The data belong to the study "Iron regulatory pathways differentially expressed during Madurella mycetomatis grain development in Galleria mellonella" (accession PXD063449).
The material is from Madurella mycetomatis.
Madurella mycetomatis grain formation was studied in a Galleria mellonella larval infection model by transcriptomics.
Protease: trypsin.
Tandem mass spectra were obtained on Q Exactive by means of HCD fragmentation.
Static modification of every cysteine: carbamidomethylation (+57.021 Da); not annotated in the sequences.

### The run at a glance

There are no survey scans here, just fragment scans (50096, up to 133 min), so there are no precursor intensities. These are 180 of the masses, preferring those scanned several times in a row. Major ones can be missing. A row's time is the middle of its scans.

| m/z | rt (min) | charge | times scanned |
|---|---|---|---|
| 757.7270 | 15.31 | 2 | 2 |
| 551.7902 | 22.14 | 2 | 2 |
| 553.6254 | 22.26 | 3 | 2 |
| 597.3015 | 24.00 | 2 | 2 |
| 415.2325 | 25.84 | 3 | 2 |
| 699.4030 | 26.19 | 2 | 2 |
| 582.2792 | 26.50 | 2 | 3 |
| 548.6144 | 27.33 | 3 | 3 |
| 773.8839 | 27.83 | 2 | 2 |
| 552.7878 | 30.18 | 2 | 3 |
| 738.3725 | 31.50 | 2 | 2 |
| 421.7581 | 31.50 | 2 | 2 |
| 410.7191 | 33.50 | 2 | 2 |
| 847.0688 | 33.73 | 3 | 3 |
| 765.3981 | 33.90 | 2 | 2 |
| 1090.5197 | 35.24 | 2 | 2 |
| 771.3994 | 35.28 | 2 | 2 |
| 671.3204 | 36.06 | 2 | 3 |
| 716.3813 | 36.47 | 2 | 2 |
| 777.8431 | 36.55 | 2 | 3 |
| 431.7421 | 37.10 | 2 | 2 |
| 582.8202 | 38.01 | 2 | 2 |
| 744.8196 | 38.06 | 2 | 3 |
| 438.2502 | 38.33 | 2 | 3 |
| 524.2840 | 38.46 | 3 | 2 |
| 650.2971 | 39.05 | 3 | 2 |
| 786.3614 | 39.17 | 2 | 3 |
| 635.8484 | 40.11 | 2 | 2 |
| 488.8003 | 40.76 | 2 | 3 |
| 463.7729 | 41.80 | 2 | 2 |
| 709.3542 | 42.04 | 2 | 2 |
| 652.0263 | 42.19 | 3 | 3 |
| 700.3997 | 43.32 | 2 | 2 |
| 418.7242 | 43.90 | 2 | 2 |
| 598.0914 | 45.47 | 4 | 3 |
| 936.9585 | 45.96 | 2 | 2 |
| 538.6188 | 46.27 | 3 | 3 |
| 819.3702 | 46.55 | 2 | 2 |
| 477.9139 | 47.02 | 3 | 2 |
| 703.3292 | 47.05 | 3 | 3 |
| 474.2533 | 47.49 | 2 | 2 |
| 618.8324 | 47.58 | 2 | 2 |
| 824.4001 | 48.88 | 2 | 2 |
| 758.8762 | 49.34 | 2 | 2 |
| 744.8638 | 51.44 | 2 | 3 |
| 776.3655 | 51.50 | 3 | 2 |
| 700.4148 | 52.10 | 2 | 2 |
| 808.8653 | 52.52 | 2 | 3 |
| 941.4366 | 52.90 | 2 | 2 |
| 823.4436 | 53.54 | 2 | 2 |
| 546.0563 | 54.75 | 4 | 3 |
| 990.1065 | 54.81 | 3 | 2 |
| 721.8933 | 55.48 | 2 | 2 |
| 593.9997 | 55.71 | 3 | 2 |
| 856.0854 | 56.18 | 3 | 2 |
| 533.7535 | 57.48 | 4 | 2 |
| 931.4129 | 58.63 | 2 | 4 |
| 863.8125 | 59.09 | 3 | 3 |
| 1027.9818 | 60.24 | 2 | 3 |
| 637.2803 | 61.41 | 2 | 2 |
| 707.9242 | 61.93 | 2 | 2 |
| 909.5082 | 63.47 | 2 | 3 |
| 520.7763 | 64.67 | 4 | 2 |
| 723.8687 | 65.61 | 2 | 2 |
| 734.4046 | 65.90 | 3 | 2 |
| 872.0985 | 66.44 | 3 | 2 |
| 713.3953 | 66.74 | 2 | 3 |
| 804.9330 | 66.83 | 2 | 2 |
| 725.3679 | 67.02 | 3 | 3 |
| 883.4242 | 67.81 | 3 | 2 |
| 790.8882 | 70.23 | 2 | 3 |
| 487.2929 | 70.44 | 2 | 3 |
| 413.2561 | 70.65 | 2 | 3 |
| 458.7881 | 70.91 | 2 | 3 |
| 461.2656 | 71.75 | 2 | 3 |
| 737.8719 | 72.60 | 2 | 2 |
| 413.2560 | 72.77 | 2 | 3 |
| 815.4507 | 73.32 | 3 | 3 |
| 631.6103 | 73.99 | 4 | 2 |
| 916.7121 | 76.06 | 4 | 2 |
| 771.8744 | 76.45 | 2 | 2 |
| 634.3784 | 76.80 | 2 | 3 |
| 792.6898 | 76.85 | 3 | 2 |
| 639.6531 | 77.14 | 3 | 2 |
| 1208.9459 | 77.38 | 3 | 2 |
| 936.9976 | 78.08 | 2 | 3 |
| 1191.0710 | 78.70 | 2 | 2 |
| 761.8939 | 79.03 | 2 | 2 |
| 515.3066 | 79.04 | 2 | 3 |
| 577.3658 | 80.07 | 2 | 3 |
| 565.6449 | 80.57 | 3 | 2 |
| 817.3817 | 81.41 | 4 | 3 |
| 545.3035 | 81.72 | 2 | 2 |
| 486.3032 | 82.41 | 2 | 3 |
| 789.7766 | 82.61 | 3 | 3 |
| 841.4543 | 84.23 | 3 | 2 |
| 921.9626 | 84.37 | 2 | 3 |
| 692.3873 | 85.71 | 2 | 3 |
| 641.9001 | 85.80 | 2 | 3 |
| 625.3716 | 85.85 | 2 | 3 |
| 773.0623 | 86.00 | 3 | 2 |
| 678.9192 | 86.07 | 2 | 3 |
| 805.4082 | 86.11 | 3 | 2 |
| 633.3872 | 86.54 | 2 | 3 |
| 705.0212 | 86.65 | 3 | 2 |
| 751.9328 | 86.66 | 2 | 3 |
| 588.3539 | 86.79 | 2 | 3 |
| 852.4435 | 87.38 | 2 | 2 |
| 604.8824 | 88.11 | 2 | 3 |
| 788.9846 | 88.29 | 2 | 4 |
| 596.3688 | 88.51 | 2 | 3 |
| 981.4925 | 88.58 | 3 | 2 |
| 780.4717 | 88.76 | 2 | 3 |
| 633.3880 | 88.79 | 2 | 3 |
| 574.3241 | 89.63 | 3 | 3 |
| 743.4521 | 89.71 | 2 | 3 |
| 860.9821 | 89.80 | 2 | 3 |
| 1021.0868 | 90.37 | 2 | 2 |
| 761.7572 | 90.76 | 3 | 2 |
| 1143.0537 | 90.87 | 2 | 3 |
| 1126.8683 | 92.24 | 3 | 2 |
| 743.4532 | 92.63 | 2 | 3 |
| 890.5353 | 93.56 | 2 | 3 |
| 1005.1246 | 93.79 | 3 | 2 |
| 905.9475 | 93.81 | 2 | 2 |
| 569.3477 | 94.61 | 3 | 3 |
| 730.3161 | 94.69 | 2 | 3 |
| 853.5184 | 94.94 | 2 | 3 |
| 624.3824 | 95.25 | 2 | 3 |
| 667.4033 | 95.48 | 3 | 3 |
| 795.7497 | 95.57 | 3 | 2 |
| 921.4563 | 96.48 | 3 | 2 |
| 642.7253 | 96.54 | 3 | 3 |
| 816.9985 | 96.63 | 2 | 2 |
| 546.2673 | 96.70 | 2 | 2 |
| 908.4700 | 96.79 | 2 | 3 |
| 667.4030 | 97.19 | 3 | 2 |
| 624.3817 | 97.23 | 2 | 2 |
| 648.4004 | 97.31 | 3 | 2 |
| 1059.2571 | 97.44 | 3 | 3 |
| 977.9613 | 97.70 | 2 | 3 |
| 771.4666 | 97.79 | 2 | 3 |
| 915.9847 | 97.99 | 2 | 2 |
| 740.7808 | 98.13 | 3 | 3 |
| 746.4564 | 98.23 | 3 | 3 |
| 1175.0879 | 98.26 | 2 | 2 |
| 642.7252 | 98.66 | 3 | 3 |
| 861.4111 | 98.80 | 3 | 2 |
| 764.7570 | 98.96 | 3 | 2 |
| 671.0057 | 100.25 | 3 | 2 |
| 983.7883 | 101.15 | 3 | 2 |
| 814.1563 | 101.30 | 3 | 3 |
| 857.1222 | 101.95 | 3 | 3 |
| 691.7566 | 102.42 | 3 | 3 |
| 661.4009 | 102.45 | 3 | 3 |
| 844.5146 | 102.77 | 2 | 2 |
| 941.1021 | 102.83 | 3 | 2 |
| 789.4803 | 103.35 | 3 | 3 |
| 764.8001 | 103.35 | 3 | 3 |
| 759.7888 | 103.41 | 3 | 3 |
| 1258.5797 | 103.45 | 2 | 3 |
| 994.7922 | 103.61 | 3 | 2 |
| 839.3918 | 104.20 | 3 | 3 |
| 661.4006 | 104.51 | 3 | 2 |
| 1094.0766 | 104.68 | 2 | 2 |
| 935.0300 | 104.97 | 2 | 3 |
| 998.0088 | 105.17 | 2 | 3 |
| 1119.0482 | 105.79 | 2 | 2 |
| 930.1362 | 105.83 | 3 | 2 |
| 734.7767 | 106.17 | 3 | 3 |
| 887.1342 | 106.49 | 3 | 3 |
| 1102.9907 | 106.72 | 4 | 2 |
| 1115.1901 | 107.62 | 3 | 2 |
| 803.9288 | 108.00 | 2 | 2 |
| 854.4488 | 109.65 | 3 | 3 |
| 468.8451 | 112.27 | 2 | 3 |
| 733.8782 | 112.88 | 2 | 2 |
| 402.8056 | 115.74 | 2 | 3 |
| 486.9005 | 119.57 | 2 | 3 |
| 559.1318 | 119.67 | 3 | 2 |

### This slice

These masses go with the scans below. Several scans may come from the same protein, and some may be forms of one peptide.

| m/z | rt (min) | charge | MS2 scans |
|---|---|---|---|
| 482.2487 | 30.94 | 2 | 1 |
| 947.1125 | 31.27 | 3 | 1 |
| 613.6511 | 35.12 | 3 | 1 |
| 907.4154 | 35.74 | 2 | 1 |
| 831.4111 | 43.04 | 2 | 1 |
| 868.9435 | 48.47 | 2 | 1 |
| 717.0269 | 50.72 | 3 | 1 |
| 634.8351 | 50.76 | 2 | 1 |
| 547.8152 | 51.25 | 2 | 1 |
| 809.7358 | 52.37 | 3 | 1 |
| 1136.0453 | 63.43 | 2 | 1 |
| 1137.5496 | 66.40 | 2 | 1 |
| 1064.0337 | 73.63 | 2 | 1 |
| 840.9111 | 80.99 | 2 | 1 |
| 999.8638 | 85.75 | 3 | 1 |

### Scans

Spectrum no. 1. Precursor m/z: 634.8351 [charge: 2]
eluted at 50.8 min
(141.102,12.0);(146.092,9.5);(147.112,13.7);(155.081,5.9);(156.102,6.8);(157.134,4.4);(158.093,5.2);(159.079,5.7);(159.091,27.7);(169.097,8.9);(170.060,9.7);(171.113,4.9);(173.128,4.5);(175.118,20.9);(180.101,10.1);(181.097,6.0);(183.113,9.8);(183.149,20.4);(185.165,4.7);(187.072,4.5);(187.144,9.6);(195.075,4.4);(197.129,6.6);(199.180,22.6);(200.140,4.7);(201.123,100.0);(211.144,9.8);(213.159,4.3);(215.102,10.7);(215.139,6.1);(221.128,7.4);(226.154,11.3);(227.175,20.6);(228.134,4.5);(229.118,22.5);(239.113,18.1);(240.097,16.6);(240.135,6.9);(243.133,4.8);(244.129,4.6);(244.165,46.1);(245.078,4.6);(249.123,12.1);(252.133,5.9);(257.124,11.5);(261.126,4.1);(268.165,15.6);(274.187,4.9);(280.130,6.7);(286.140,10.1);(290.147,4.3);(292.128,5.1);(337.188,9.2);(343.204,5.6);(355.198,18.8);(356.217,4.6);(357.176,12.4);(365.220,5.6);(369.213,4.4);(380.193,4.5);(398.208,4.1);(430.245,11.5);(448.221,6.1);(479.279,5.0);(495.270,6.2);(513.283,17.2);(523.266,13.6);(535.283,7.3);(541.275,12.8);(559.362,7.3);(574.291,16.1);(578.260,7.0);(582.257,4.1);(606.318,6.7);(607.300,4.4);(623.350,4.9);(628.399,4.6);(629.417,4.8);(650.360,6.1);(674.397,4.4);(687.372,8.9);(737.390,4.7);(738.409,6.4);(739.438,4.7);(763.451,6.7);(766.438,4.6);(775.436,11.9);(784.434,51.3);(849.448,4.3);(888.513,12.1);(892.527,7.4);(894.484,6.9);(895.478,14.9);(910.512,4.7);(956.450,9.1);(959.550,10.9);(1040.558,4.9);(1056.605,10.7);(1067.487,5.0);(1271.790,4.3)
Candidate: DIQQPLGSWPK (almost certain, 99%)
From: Uncharacterized protein (MMYC01_209839, A0A175VPG3)
Peak annotations: 147.112 y1, 159.091 immonium W, 201.123 a2, 226.154 y2-H2O, 229.118 b2, 244.165 y2, 268.165 int PLG, 355.198 int PLGS, 357.176 b3, 430.245 y3, 541.275 int PLGSW, 574.291 y5, 784.434 y7, 894.484 y8-H2O, 1040.558 y9

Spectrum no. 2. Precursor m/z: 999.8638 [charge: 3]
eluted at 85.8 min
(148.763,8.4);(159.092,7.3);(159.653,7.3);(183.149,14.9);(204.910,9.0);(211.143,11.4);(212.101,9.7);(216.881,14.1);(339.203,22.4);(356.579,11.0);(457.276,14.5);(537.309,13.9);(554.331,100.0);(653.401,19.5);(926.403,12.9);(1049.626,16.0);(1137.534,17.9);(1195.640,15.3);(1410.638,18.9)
Candidate: ADEFPHVEVIGTDISPIQPIWVPPNVK (about even, 60%); else anything else (about even, 40%)
From: Uncharacterized protein (MMYC01_209839, A0A175VPG3), if the peptide is right
Peak annotations: 159.092 immonium W, 183.149 int PI-CO, 211.143 int PI, 339.203 int PIQ, 457.276 y4, 537.309 y5-NH3, 554.331 y5, 653.401 y6, 1049.626 y9, 1410.638 b13

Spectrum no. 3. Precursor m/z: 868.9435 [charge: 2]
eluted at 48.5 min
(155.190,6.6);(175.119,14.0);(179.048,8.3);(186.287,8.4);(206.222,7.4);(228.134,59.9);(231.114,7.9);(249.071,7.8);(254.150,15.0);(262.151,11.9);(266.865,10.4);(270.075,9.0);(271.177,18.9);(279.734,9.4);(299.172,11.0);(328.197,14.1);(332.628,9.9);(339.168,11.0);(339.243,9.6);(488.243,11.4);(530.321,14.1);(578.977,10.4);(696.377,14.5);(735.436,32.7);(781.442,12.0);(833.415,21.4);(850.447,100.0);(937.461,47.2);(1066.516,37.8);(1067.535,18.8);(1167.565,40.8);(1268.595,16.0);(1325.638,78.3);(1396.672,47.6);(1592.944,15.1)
Candidate: GGLLAGTTESPGTSFVSR (almost certain, 99%)
From: Inosine-5'-monophosphate dehydrogenase (MMYC01_209257, A0A175VTH6)
Peak annotations: 175.119 y1, 228.134 b3, 262.151 y2, 696.377 y6, 833.415 y8-NH3, 850.447 y8, 937.461 y9, 1066.516 y10, 1167.565 y11, 1268.595 y12, 1325.638 y13, 1396.672 y14

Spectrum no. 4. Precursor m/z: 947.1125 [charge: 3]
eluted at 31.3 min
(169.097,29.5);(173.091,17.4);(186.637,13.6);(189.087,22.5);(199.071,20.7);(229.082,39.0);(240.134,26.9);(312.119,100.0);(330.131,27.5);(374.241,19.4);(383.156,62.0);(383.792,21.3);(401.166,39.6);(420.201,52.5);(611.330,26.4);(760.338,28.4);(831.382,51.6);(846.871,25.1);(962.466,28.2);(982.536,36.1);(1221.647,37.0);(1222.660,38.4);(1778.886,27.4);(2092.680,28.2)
Candidate: (+42.01)-ADTAENGSPGHQPGADAPAAGATEHLNIK (about even, 60%); else anything else (about even, 40%)
From: Ubiquitin-like protein pmt3/smt3 (MMYC01_202815, A0A175W7Z2), if the peptide is right
Peak annotations: 169.097 int AP, 173.091 int TA, 229.082 b2, 240.134 int APA, 312.119 b3-H2O, 330.131 b3, 374.241 y3, 383.156 b4-H2O, 401.166 b4, 420.201 int PGHQ, 611.330 y12^2+, 982.536 y9, 1221.647 y12, 1222.660 y12 isotope

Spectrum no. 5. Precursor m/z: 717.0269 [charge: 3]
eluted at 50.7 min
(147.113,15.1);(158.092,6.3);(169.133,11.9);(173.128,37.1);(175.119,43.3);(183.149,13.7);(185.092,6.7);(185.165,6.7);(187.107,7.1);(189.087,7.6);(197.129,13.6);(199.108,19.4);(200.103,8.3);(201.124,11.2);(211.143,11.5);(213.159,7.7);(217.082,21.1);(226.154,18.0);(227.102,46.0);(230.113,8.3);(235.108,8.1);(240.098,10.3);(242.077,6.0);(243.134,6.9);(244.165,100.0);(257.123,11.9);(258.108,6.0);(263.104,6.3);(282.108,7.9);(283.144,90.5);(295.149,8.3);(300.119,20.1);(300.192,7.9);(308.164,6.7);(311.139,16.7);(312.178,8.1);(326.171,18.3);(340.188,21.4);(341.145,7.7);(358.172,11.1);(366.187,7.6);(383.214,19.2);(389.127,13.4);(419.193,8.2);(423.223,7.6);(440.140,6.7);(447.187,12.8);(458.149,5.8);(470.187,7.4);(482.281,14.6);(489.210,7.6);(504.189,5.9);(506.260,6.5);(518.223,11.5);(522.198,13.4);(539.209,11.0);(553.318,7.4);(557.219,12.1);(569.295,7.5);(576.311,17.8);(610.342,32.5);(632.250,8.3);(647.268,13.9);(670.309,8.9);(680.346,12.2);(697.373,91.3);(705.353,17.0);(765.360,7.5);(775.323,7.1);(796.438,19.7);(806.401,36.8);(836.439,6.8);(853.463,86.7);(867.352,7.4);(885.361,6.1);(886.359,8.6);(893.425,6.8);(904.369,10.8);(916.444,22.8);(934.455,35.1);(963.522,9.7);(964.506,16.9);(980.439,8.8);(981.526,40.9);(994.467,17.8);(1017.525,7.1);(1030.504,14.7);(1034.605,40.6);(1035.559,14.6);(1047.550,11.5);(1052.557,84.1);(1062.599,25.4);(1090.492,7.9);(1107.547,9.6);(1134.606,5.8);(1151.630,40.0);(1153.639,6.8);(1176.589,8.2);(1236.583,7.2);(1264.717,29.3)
Candidate: YFSEGDSVLVAQGVSGAVAHR (almost certain, 99%)
From: Inosine-5'-monophosphate dehydrogenase (MMYC01_209257, A0A175VTH6)
Peak annotations: 158.092 y1-NH3, 175.119 y1, 185.165 int VL-CO, 187.107 int SV, 189.087 int SE-CO, 200.103 int AQ, 213.159 int VL, 217.082 int SE, 235.108 int FS, 257.123 int AQG, 283.144 a2, 295.149 y2-NH3, 300.192 int SVL, 311.139 b2, 312.178 y2, 340.188 y7-H2O^2+, 366.187 y3-NH3, 383.214 y3, 389.127 int SEGD, 482.281 y4, 553.318 y5, 576.311 y12^2+, 610.342 y6, 680.346 y7-NH3, 697.373 y7, 796.438 y8, 836.439 y9-NH3, 853.463 y9, 867.352 b8-H2O, 885.361 b8, 963.522 y10-H2O, 964.506 y10-NH3, 980.439 b9-H2O, 981.526 y10, 1052.557 y11, 1134.606 y12-NH3, 1151.630 y12, 1264.717 y13
Probable second peptide in the scan: TVPSDFAEQEIQTETQTAR (3+, m/z 717.68): 201.124 b2, 705.353 y6, 806.401 y7, 934.455 y8, 1176.589 y10

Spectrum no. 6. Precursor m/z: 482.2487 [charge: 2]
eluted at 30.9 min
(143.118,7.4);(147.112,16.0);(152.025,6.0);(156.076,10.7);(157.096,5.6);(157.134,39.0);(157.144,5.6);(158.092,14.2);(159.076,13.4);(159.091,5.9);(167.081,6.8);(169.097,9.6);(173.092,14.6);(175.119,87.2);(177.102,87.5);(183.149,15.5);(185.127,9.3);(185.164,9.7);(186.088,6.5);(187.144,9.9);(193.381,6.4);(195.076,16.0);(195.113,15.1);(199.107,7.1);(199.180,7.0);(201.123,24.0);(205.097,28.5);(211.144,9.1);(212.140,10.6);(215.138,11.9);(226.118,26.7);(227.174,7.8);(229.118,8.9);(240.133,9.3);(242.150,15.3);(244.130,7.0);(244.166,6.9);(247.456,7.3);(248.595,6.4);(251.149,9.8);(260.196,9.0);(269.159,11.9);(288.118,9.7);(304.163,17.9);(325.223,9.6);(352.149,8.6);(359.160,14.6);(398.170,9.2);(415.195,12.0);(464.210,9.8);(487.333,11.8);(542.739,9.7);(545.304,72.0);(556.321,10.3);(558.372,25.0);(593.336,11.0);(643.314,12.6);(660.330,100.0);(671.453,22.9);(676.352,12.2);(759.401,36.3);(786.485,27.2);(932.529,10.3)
Candidate: GFVDIQER (highly likely, 95%)
From: Uncharacterized protein (MMYC01_209839, A0A175VPG3)
Peak annotations: 158.092 y1-NH3, 175.119 y1, 177.102 a2, 201.123 int DI-CO, 205.097 b2, 229.118 int DI, 242.150 int IQ, 304.163 b3, 415.195 y3-NH3, 545.304 y4, 643.314 b6-NH3, 660.330 b6, 759.401 y6

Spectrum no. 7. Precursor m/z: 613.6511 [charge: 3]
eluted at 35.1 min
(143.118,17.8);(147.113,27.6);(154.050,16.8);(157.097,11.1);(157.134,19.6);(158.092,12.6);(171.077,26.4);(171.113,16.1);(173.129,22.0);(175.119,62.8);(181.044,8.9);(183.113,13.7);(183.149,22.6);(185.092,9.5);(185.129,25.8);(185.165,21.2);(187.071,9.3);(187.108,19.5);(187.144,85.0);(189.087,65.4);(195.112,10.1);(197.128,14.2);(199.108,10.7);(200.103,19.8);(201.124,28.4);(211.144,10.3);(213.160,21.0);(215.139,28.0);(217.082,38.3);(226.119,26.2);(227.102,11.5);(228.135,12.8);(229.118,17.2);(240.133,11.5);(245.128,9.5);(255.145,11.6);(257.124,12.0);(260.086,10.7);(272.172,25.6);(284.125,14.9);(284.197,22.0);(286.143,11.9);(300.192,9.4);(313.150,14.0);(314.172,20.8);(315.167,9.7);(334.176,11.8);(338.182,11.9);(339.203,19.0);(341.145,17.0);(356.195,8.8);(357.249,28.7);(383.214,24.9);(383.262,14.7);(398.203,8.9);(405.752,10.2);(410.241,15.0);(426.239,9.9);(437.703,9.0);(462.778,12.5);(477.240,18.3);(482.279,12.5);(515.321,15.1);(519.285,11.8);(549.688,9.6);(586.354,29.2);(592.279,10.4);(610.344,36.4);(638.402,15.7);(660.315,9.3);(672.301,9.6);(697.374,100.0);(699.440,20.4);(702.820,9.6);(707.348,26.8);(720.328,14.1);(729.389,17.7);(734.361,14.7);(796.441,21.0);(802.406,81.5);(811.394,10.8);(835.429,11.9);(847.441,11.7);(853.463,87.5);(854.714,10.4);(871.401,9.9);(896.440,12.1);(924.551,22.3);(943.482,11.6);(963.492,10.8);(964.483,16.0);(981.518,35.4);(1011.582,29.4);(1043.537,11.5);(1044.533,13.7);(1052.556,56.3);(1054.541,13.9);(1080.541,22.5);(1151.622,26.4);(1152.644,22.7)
Compared with scan 5, the neutral mass is about 310.13 Da lighter. The peaks in common include that scan's y4, y6, y7, y8, y9, y10, y11 and y12.
Candidate: SEGDSVLVAQGVSGAVAHR (almost certain, 99%)
From: Inosine-5'-monophosphate dehydrogenase (MMYC01_209257, A0A175VTH6)
Peak annotations: 158.092 y1-NH3, 175.119 y1, 189.087 a2, 217.082 b2, 228.135 int GAV, 257.124 int AQG, 260.086 int GDS, 284.197 int LVA, 300.192 int SVL, 315.167 int VSGA, 356.195 int VAQG, 383.214 y3, 383.262 int VLVA, 482.279 y4, 610.344 y6, 697.374 y7, 796.441 y8, 853.463 y9, 964.483 y10-NH3, 981.518 y10, 1052.556 y11, 1151.622 y12

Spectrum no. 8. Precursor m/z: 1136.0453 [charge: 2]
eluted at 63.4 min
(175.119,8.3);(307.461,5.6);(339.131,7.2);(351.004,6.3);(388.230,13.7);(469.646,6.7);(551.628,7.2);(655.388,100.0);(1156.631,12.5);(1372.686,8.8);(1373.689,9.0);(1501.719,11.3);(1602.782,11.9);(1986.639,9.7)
Candidate: NPSGAELTETDLWSDPAVAAAR (highly likely, 90%)
From: Uncharacterized protein (MMYC01_201464, A0A175WCA1)
Peak annotations: 175.119 y1, 339.131 b4-NH3, 388.230 y4, 655.388 y7, 1372.686 y13, 1373.689 y13 isotope, 1501.719 y14, 1602.782 y15

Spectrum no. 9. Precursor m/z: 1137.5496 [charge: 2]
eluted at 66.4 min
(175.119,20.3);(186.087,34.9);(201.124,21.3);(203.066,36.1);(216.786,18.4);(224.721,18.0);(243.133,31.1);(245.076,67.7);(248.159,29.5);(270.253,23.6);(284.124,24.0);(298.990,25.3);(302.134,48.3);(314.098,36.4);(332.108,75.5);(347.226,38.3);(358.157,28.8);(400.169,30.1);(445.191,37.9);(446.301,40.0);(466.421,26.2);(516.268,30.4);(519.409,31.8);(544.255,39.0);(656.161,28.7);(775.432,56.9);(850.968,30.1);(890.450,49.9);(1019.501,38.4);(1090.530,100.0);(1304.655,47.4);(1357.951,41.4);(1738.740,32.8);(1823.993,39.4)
Candidate: VSDELFDYTLAEDGSGQVVTK selected as M+1 (almost certain, 99%)
From: Uncharacterized protein (MMYC01_201464, A0A175WCA1)
Peak annotations: 186.087 int GQ, 203.066 int SD, 243.133 int EL, 245.076 int DE, 248.159 y2, 284.124 b3-H2O, 302.134 b3, 314.098 int SDE-H2O, 332.108 int SDE, 347.226 y3, 358.157 int DEL, 445.191 int SDEL, 446.301 y4, 544.255 b5, 775.432 y8, 890.450 y9, 1019.501 y10, 1090.530 y11, 1304.655 y13

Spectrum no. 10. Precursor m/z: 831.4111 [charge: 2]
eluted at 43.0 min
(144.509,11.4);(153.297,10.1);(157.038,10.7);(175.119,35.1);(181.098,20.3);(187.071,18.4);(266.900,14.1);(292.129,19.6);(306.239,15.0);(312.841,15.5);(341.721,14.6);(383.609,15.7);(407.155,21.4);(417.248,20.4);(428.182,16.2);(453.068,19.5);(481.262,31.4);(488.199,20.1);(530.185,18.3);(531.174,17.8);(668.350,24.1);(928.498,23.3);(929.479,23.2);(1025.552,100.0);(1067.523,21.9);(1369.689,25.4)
Candidate: YQDASAPPALQGTWR selected as M+1 (highly likely, 85%); else anything else (less likely, 15%)
From: Uncharacterized protein (MMYC01_201464, A0A175WCA1)
Peak annotations: 175.119 y1, 292.129 b2, 407.155 b3, 928.498 y8, 1025.552 y9, 1369.689 y13

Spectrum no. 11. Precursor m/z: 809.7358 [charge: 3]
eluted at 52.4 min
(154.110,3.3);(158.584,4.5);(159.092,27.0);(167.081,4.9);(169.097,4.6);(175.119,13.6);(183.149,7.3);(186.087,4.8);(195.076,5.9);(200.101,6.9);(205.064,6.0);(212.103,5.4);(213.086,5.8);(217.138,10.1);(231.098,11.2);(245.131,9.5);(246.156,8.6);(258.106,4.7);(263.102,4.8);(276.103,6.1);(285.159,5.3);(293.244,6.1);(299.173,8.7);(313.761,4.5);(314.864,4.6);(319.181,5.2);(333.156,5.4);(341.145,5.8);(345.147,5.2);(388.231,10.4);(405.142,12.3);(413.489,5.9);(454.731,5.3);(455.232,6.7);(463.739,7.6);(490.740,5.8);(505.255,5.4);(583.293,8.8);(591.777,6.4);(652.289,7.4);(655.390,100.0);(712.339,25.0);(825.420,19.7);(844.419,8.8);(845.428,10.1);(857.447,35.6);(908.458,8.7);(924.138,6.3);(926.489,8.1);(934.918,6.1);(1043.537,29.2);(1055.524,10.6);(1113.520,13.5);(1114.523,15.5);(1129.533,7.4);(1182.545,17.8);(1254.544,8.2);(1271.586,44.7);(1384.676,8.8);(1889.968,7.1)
Compared with scan 8, the neutral mass is about 156.11 Da heavier. Shared peaks include scan 8's y1, y4 and y7.
Candidate: RNPSGAELTETDLWSDPAVAAAR (almost certain, 99%)
From: Uncharacterized protein (MMYC01_201464, A0A175WCA1)
Peak annotations: 159.092 immonium W, 169.097 int PA, 175.119 y1, 212.103 int NP, 213.086 int DP, 231.098 int TE, 246.156 y2, 388.231 y4, 454.731 b9-H2O^2+, 455.232 b4, 463.739 b9^2+, 583.293 b6, 655.390 y7, 712.339 b7, 825.420 b8, 857.447 y9, 908.458 b9-H2O, 1043.537 y10, 1055.524 b10, 1254.544 b12-NH3, 1271.586 b12, 1384.676 b13

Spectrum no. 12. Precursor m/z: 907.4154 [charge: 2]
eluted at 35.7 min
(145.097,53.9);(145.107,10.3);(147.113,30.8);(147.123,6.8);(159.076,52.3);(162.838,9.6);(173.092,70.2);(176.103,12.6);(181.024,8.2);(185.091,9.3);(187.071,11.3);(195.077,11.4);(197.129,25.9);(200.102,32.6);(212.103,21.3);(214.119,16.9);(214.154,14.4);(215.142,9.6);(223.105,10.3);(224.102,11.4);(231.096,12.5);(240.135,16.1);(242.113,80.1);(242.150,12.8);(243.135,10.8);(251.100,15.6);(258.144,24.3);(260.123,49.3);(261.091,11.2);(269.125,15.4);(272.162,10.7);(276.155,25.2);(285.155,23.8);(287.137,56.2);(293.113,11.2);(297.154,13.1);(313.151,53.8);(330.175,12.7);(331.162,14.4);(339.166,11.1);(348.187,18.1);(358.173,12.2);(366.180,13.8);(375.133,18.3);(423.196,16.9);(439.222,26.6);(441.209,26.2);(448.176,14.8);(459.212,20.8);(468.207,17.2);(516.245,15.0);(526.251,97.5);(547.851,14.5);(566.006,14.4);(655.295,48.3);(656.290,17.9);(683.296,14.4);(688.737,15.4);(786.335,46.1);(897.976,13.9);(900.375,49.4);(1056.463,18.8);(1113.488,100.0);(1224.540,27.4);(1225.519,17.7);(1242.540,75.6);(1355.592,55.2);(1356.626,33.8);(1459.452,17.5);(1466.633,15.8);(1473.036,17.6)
Candidate: TASAQLEGGVNMESYEK (almost certain, 99%)
From: Inosine-5'-monophosphate dehydrogenase (MMYC01_209257, A0A175VTH6)
Peak annotations: 145.097 a2, 147.113 y1, 159.076 int AS, 173.092 b2, 187.071 int EG, 200.102 int AQ, 214.119 int VN, 214.154 int QL-CO, 242.113 b3-H2O, 242.150 int QL, 243.135 int LE, 258.144 y2-H2O, 260.123 b3, 261.091 int ME, 269.125 int SAQ-H2O, 276.155 y2, 287.137 int SAQ, 293.113 int YE, 313.151 b4-H2O, 331.162 b4, 358.173 int ASAQ, 375.133 int NME, 439.222 y3, 441.209 b5-H2O, 526.251 y4, 655.295 y5, 786.335 y6, 900.375 y7, 1056.463 y9, 1113.488 y10, 1225.519 y11-NH3, 1242.540 y11, 1466.633 y13-NH3

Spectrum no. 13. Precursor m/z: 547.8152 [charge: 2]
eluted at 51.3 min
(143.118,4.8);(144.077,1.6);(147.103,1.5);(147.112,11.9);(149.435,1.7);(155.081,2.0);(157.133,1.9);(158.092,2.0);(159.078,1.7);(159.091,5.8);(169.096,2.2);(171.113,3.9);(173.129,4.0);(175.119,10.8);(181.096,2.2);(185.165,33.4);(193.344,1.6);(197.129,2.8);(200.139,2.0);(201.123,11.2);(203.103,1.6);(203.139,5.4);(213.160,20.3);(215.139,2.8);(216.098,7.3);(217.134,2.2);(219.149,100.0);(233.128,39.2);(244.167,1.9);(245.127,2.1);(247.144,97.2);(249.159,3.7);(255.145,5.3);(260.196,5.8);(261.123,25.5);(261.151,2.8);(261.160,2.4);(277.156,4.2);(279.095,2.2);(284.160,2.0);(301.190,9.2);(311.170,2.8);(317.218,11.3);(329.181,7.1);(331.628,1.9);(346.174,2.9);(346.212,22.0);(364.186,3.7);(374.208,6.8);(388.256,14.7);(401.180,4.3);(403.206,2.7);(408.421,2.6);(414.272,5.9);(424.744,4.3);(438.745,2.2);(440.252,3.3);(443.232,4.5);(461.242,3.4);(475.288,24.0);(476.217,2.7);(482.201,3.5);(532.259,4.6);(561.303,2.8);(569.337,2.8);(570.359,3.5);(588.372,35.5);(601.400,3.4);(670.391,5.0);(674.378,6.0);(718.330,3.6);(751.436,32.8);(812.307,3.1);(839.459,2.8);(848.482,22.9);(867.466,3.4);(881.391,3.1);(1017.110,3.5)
Candidate: FVPYLSAGLK (almost certain, 99%)
From: Inosine-5'-monophosphate dehydrogenase (MMYC01_209257, A0A175VTH6)
Peak annotations: 143.118 int GL-CO, 147.112 y1, 159.078 int SA, 171.113 int GL, 173.129 int LS-CO, 197.129 int VP, 201.123 int LS, 216.098 int SAG, 219.149 a2, 233.128 int PY-CO, 247.144 b2, 249.159 int YL-CO, 260.196 y2, 261.123 int PY, 277.156 int YL, 317.218 y3, 329.181 int LSAG, 346.174 int YLS-H2O, 364.186 int YLS, 374.208 int PYL, 388.256 y4, 424.744 y8^2+, 461.242 int PYLS, 475.288 y5, 570.359 y6-H2O, 588.372 y6, 751.436 y7, 848.482 y8

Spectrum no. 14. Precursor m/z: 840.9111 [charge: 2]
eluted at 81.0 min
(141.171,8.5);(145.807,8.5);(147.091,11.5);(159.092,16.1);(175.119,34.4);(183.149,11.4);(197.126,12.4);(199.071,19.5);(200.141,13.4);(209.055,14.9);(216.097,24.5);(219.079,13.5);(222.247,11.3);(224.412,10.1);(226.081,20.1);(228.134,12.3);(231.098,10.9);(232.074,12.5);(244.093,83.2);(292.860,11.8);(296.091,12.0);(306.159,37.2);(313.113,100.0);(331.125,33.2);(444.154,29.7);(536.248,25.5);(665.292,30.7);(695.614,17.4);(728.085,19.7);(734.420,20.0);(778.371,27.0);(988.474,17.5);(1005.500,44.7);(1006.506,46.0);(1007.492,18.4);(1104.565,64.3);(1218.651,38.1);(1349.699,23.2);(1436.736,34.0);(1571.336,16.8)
Candidate: NESMIVNLLETEMR selected as M+2 (almost certain, 99%)
From: Uncharacterized protein (MMYC01_201464, A0A175WCA1)
Peak annotations: 175.119 y1, 200.141 int NL-CO, 216.097 a2, 219.079 int SM, 226.081 b2-H2O, 228.134 int NL, 231.098 int ET, 244.093 b2, 306.159 y2, 313.113 b3-H2O, 331.125 b3, 444.154 b4-H2O, 536.248 y4, 665.292 y5, 778.371 y6, 988.474 y8-NH3, 1005.500 y8, 1006.506 y8 isotope, 1104.565 y9

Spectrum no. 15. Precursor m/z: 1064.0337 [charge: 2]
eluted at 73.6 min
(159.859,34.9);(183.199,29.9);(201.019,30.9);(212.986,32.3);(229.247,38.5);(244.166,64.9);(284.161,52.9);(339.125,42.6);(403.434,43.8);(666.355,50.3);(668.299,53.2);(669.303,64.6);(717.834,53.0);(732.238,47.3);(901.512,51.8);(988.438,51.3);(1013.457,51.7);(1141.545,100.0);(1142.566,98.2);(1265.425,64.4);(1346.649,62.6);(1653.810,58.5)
Candidate: no peptide assigned

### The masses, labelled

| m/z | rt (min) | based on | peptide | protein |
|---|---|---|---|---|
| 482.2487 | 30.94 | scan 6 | GFVDIQER | Uncharacterized protein (A0A175VPG3) |
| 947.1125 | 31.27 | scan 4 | (+42.01)-ADTAENGSPGHQPGADAPAAGATEHLNIK (uncertain) | Ubiquitin-like protein pmt3/smt3 (A0A175W7Z2), if the peptide is right |
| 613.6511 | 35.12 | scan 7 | SEGDSVLVAQGVSGAVAHR | Inosine-5'-monophosphate dehydrogenase (A0A175VTH6) |
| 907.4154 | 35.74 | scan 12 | TASAQLEGGVNMESYEK | Inosine-5'-monophosphate dehydrogenase (A0A175VTH6) |
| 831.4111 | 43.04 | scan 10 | YQDASAPPALQGTWR selected as M+1 | Uncharacterized protein (A0A175WCA1) |
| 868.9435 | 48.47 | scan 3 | GGLLAGTTESPGTSFVSR | Inosine-5'-monophosphate dehydrogenase (A0A175VTH6) |
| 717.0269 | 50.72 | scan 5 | YFSEGDSVLVAQGVSGAVAHR | Inosine-5'-monophosphate dehydrogenase (A0A175VTH6) |
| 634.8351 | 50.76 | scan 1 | DIQQPLGSWPK | Uncharacterized protein (A0A175VPG3) |
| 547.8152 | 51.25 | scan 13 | FVPYLSAGLK | Inosine-5'-monophosphate dehydrogenase (A0A175VTH6) |
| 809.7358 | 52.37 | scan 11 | RNPSGAELTETDLWSDPAVAAAR | Uncharacterized protein (A0A175WCA1) |
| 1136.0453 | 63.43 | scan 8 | NPSGAELTETDLWSDPAVAAAR | Uncharacterized protein (A0A175WCA1) |
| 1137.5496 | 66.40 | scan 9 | VSDELFDYTLAEDGSGQVVTK selected as M+1 | Uncharacterized protein (A0A175WCA1) |
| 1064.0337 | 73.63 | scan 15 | unlabelled | - |
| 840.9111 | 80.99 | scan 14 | NESMIVNLLETEMR selected as M+2 | Uncharacterized protein (A0A175WCA1) |
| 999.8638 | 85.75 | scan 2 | ADEFPHVEVIGTDISPIQPIWVPPNVK (uncertain) | Uncharacterized protein (A0A175VPG3), if the peptide is right |

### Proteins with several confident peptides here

- Scans 1 and 6: 2 peptides of Uncharacterized protein (MMYC01_209839, A0A175VPG3). These scans cover residues 133-151 of its 219 residues. Scan 2 may belong here too.
- Scans 3, 5, 7, 12 and 13: 5 peptides of Inosine-5'-monophosphate dehydrogenase (MMYC01_209257, A0A175VTH6). These scans cover residues 400-417, 456-476, 482-491 and 520-536 of its 540 residues.
- Scans 8, 9, 10, 11 and 14: 5 peptides of Uncharacterized protein (MMYC01_201464, A0A175WCA1). These scans cover residues 134-147, 176-196, 432-454 and 637-651 of its 826 residues.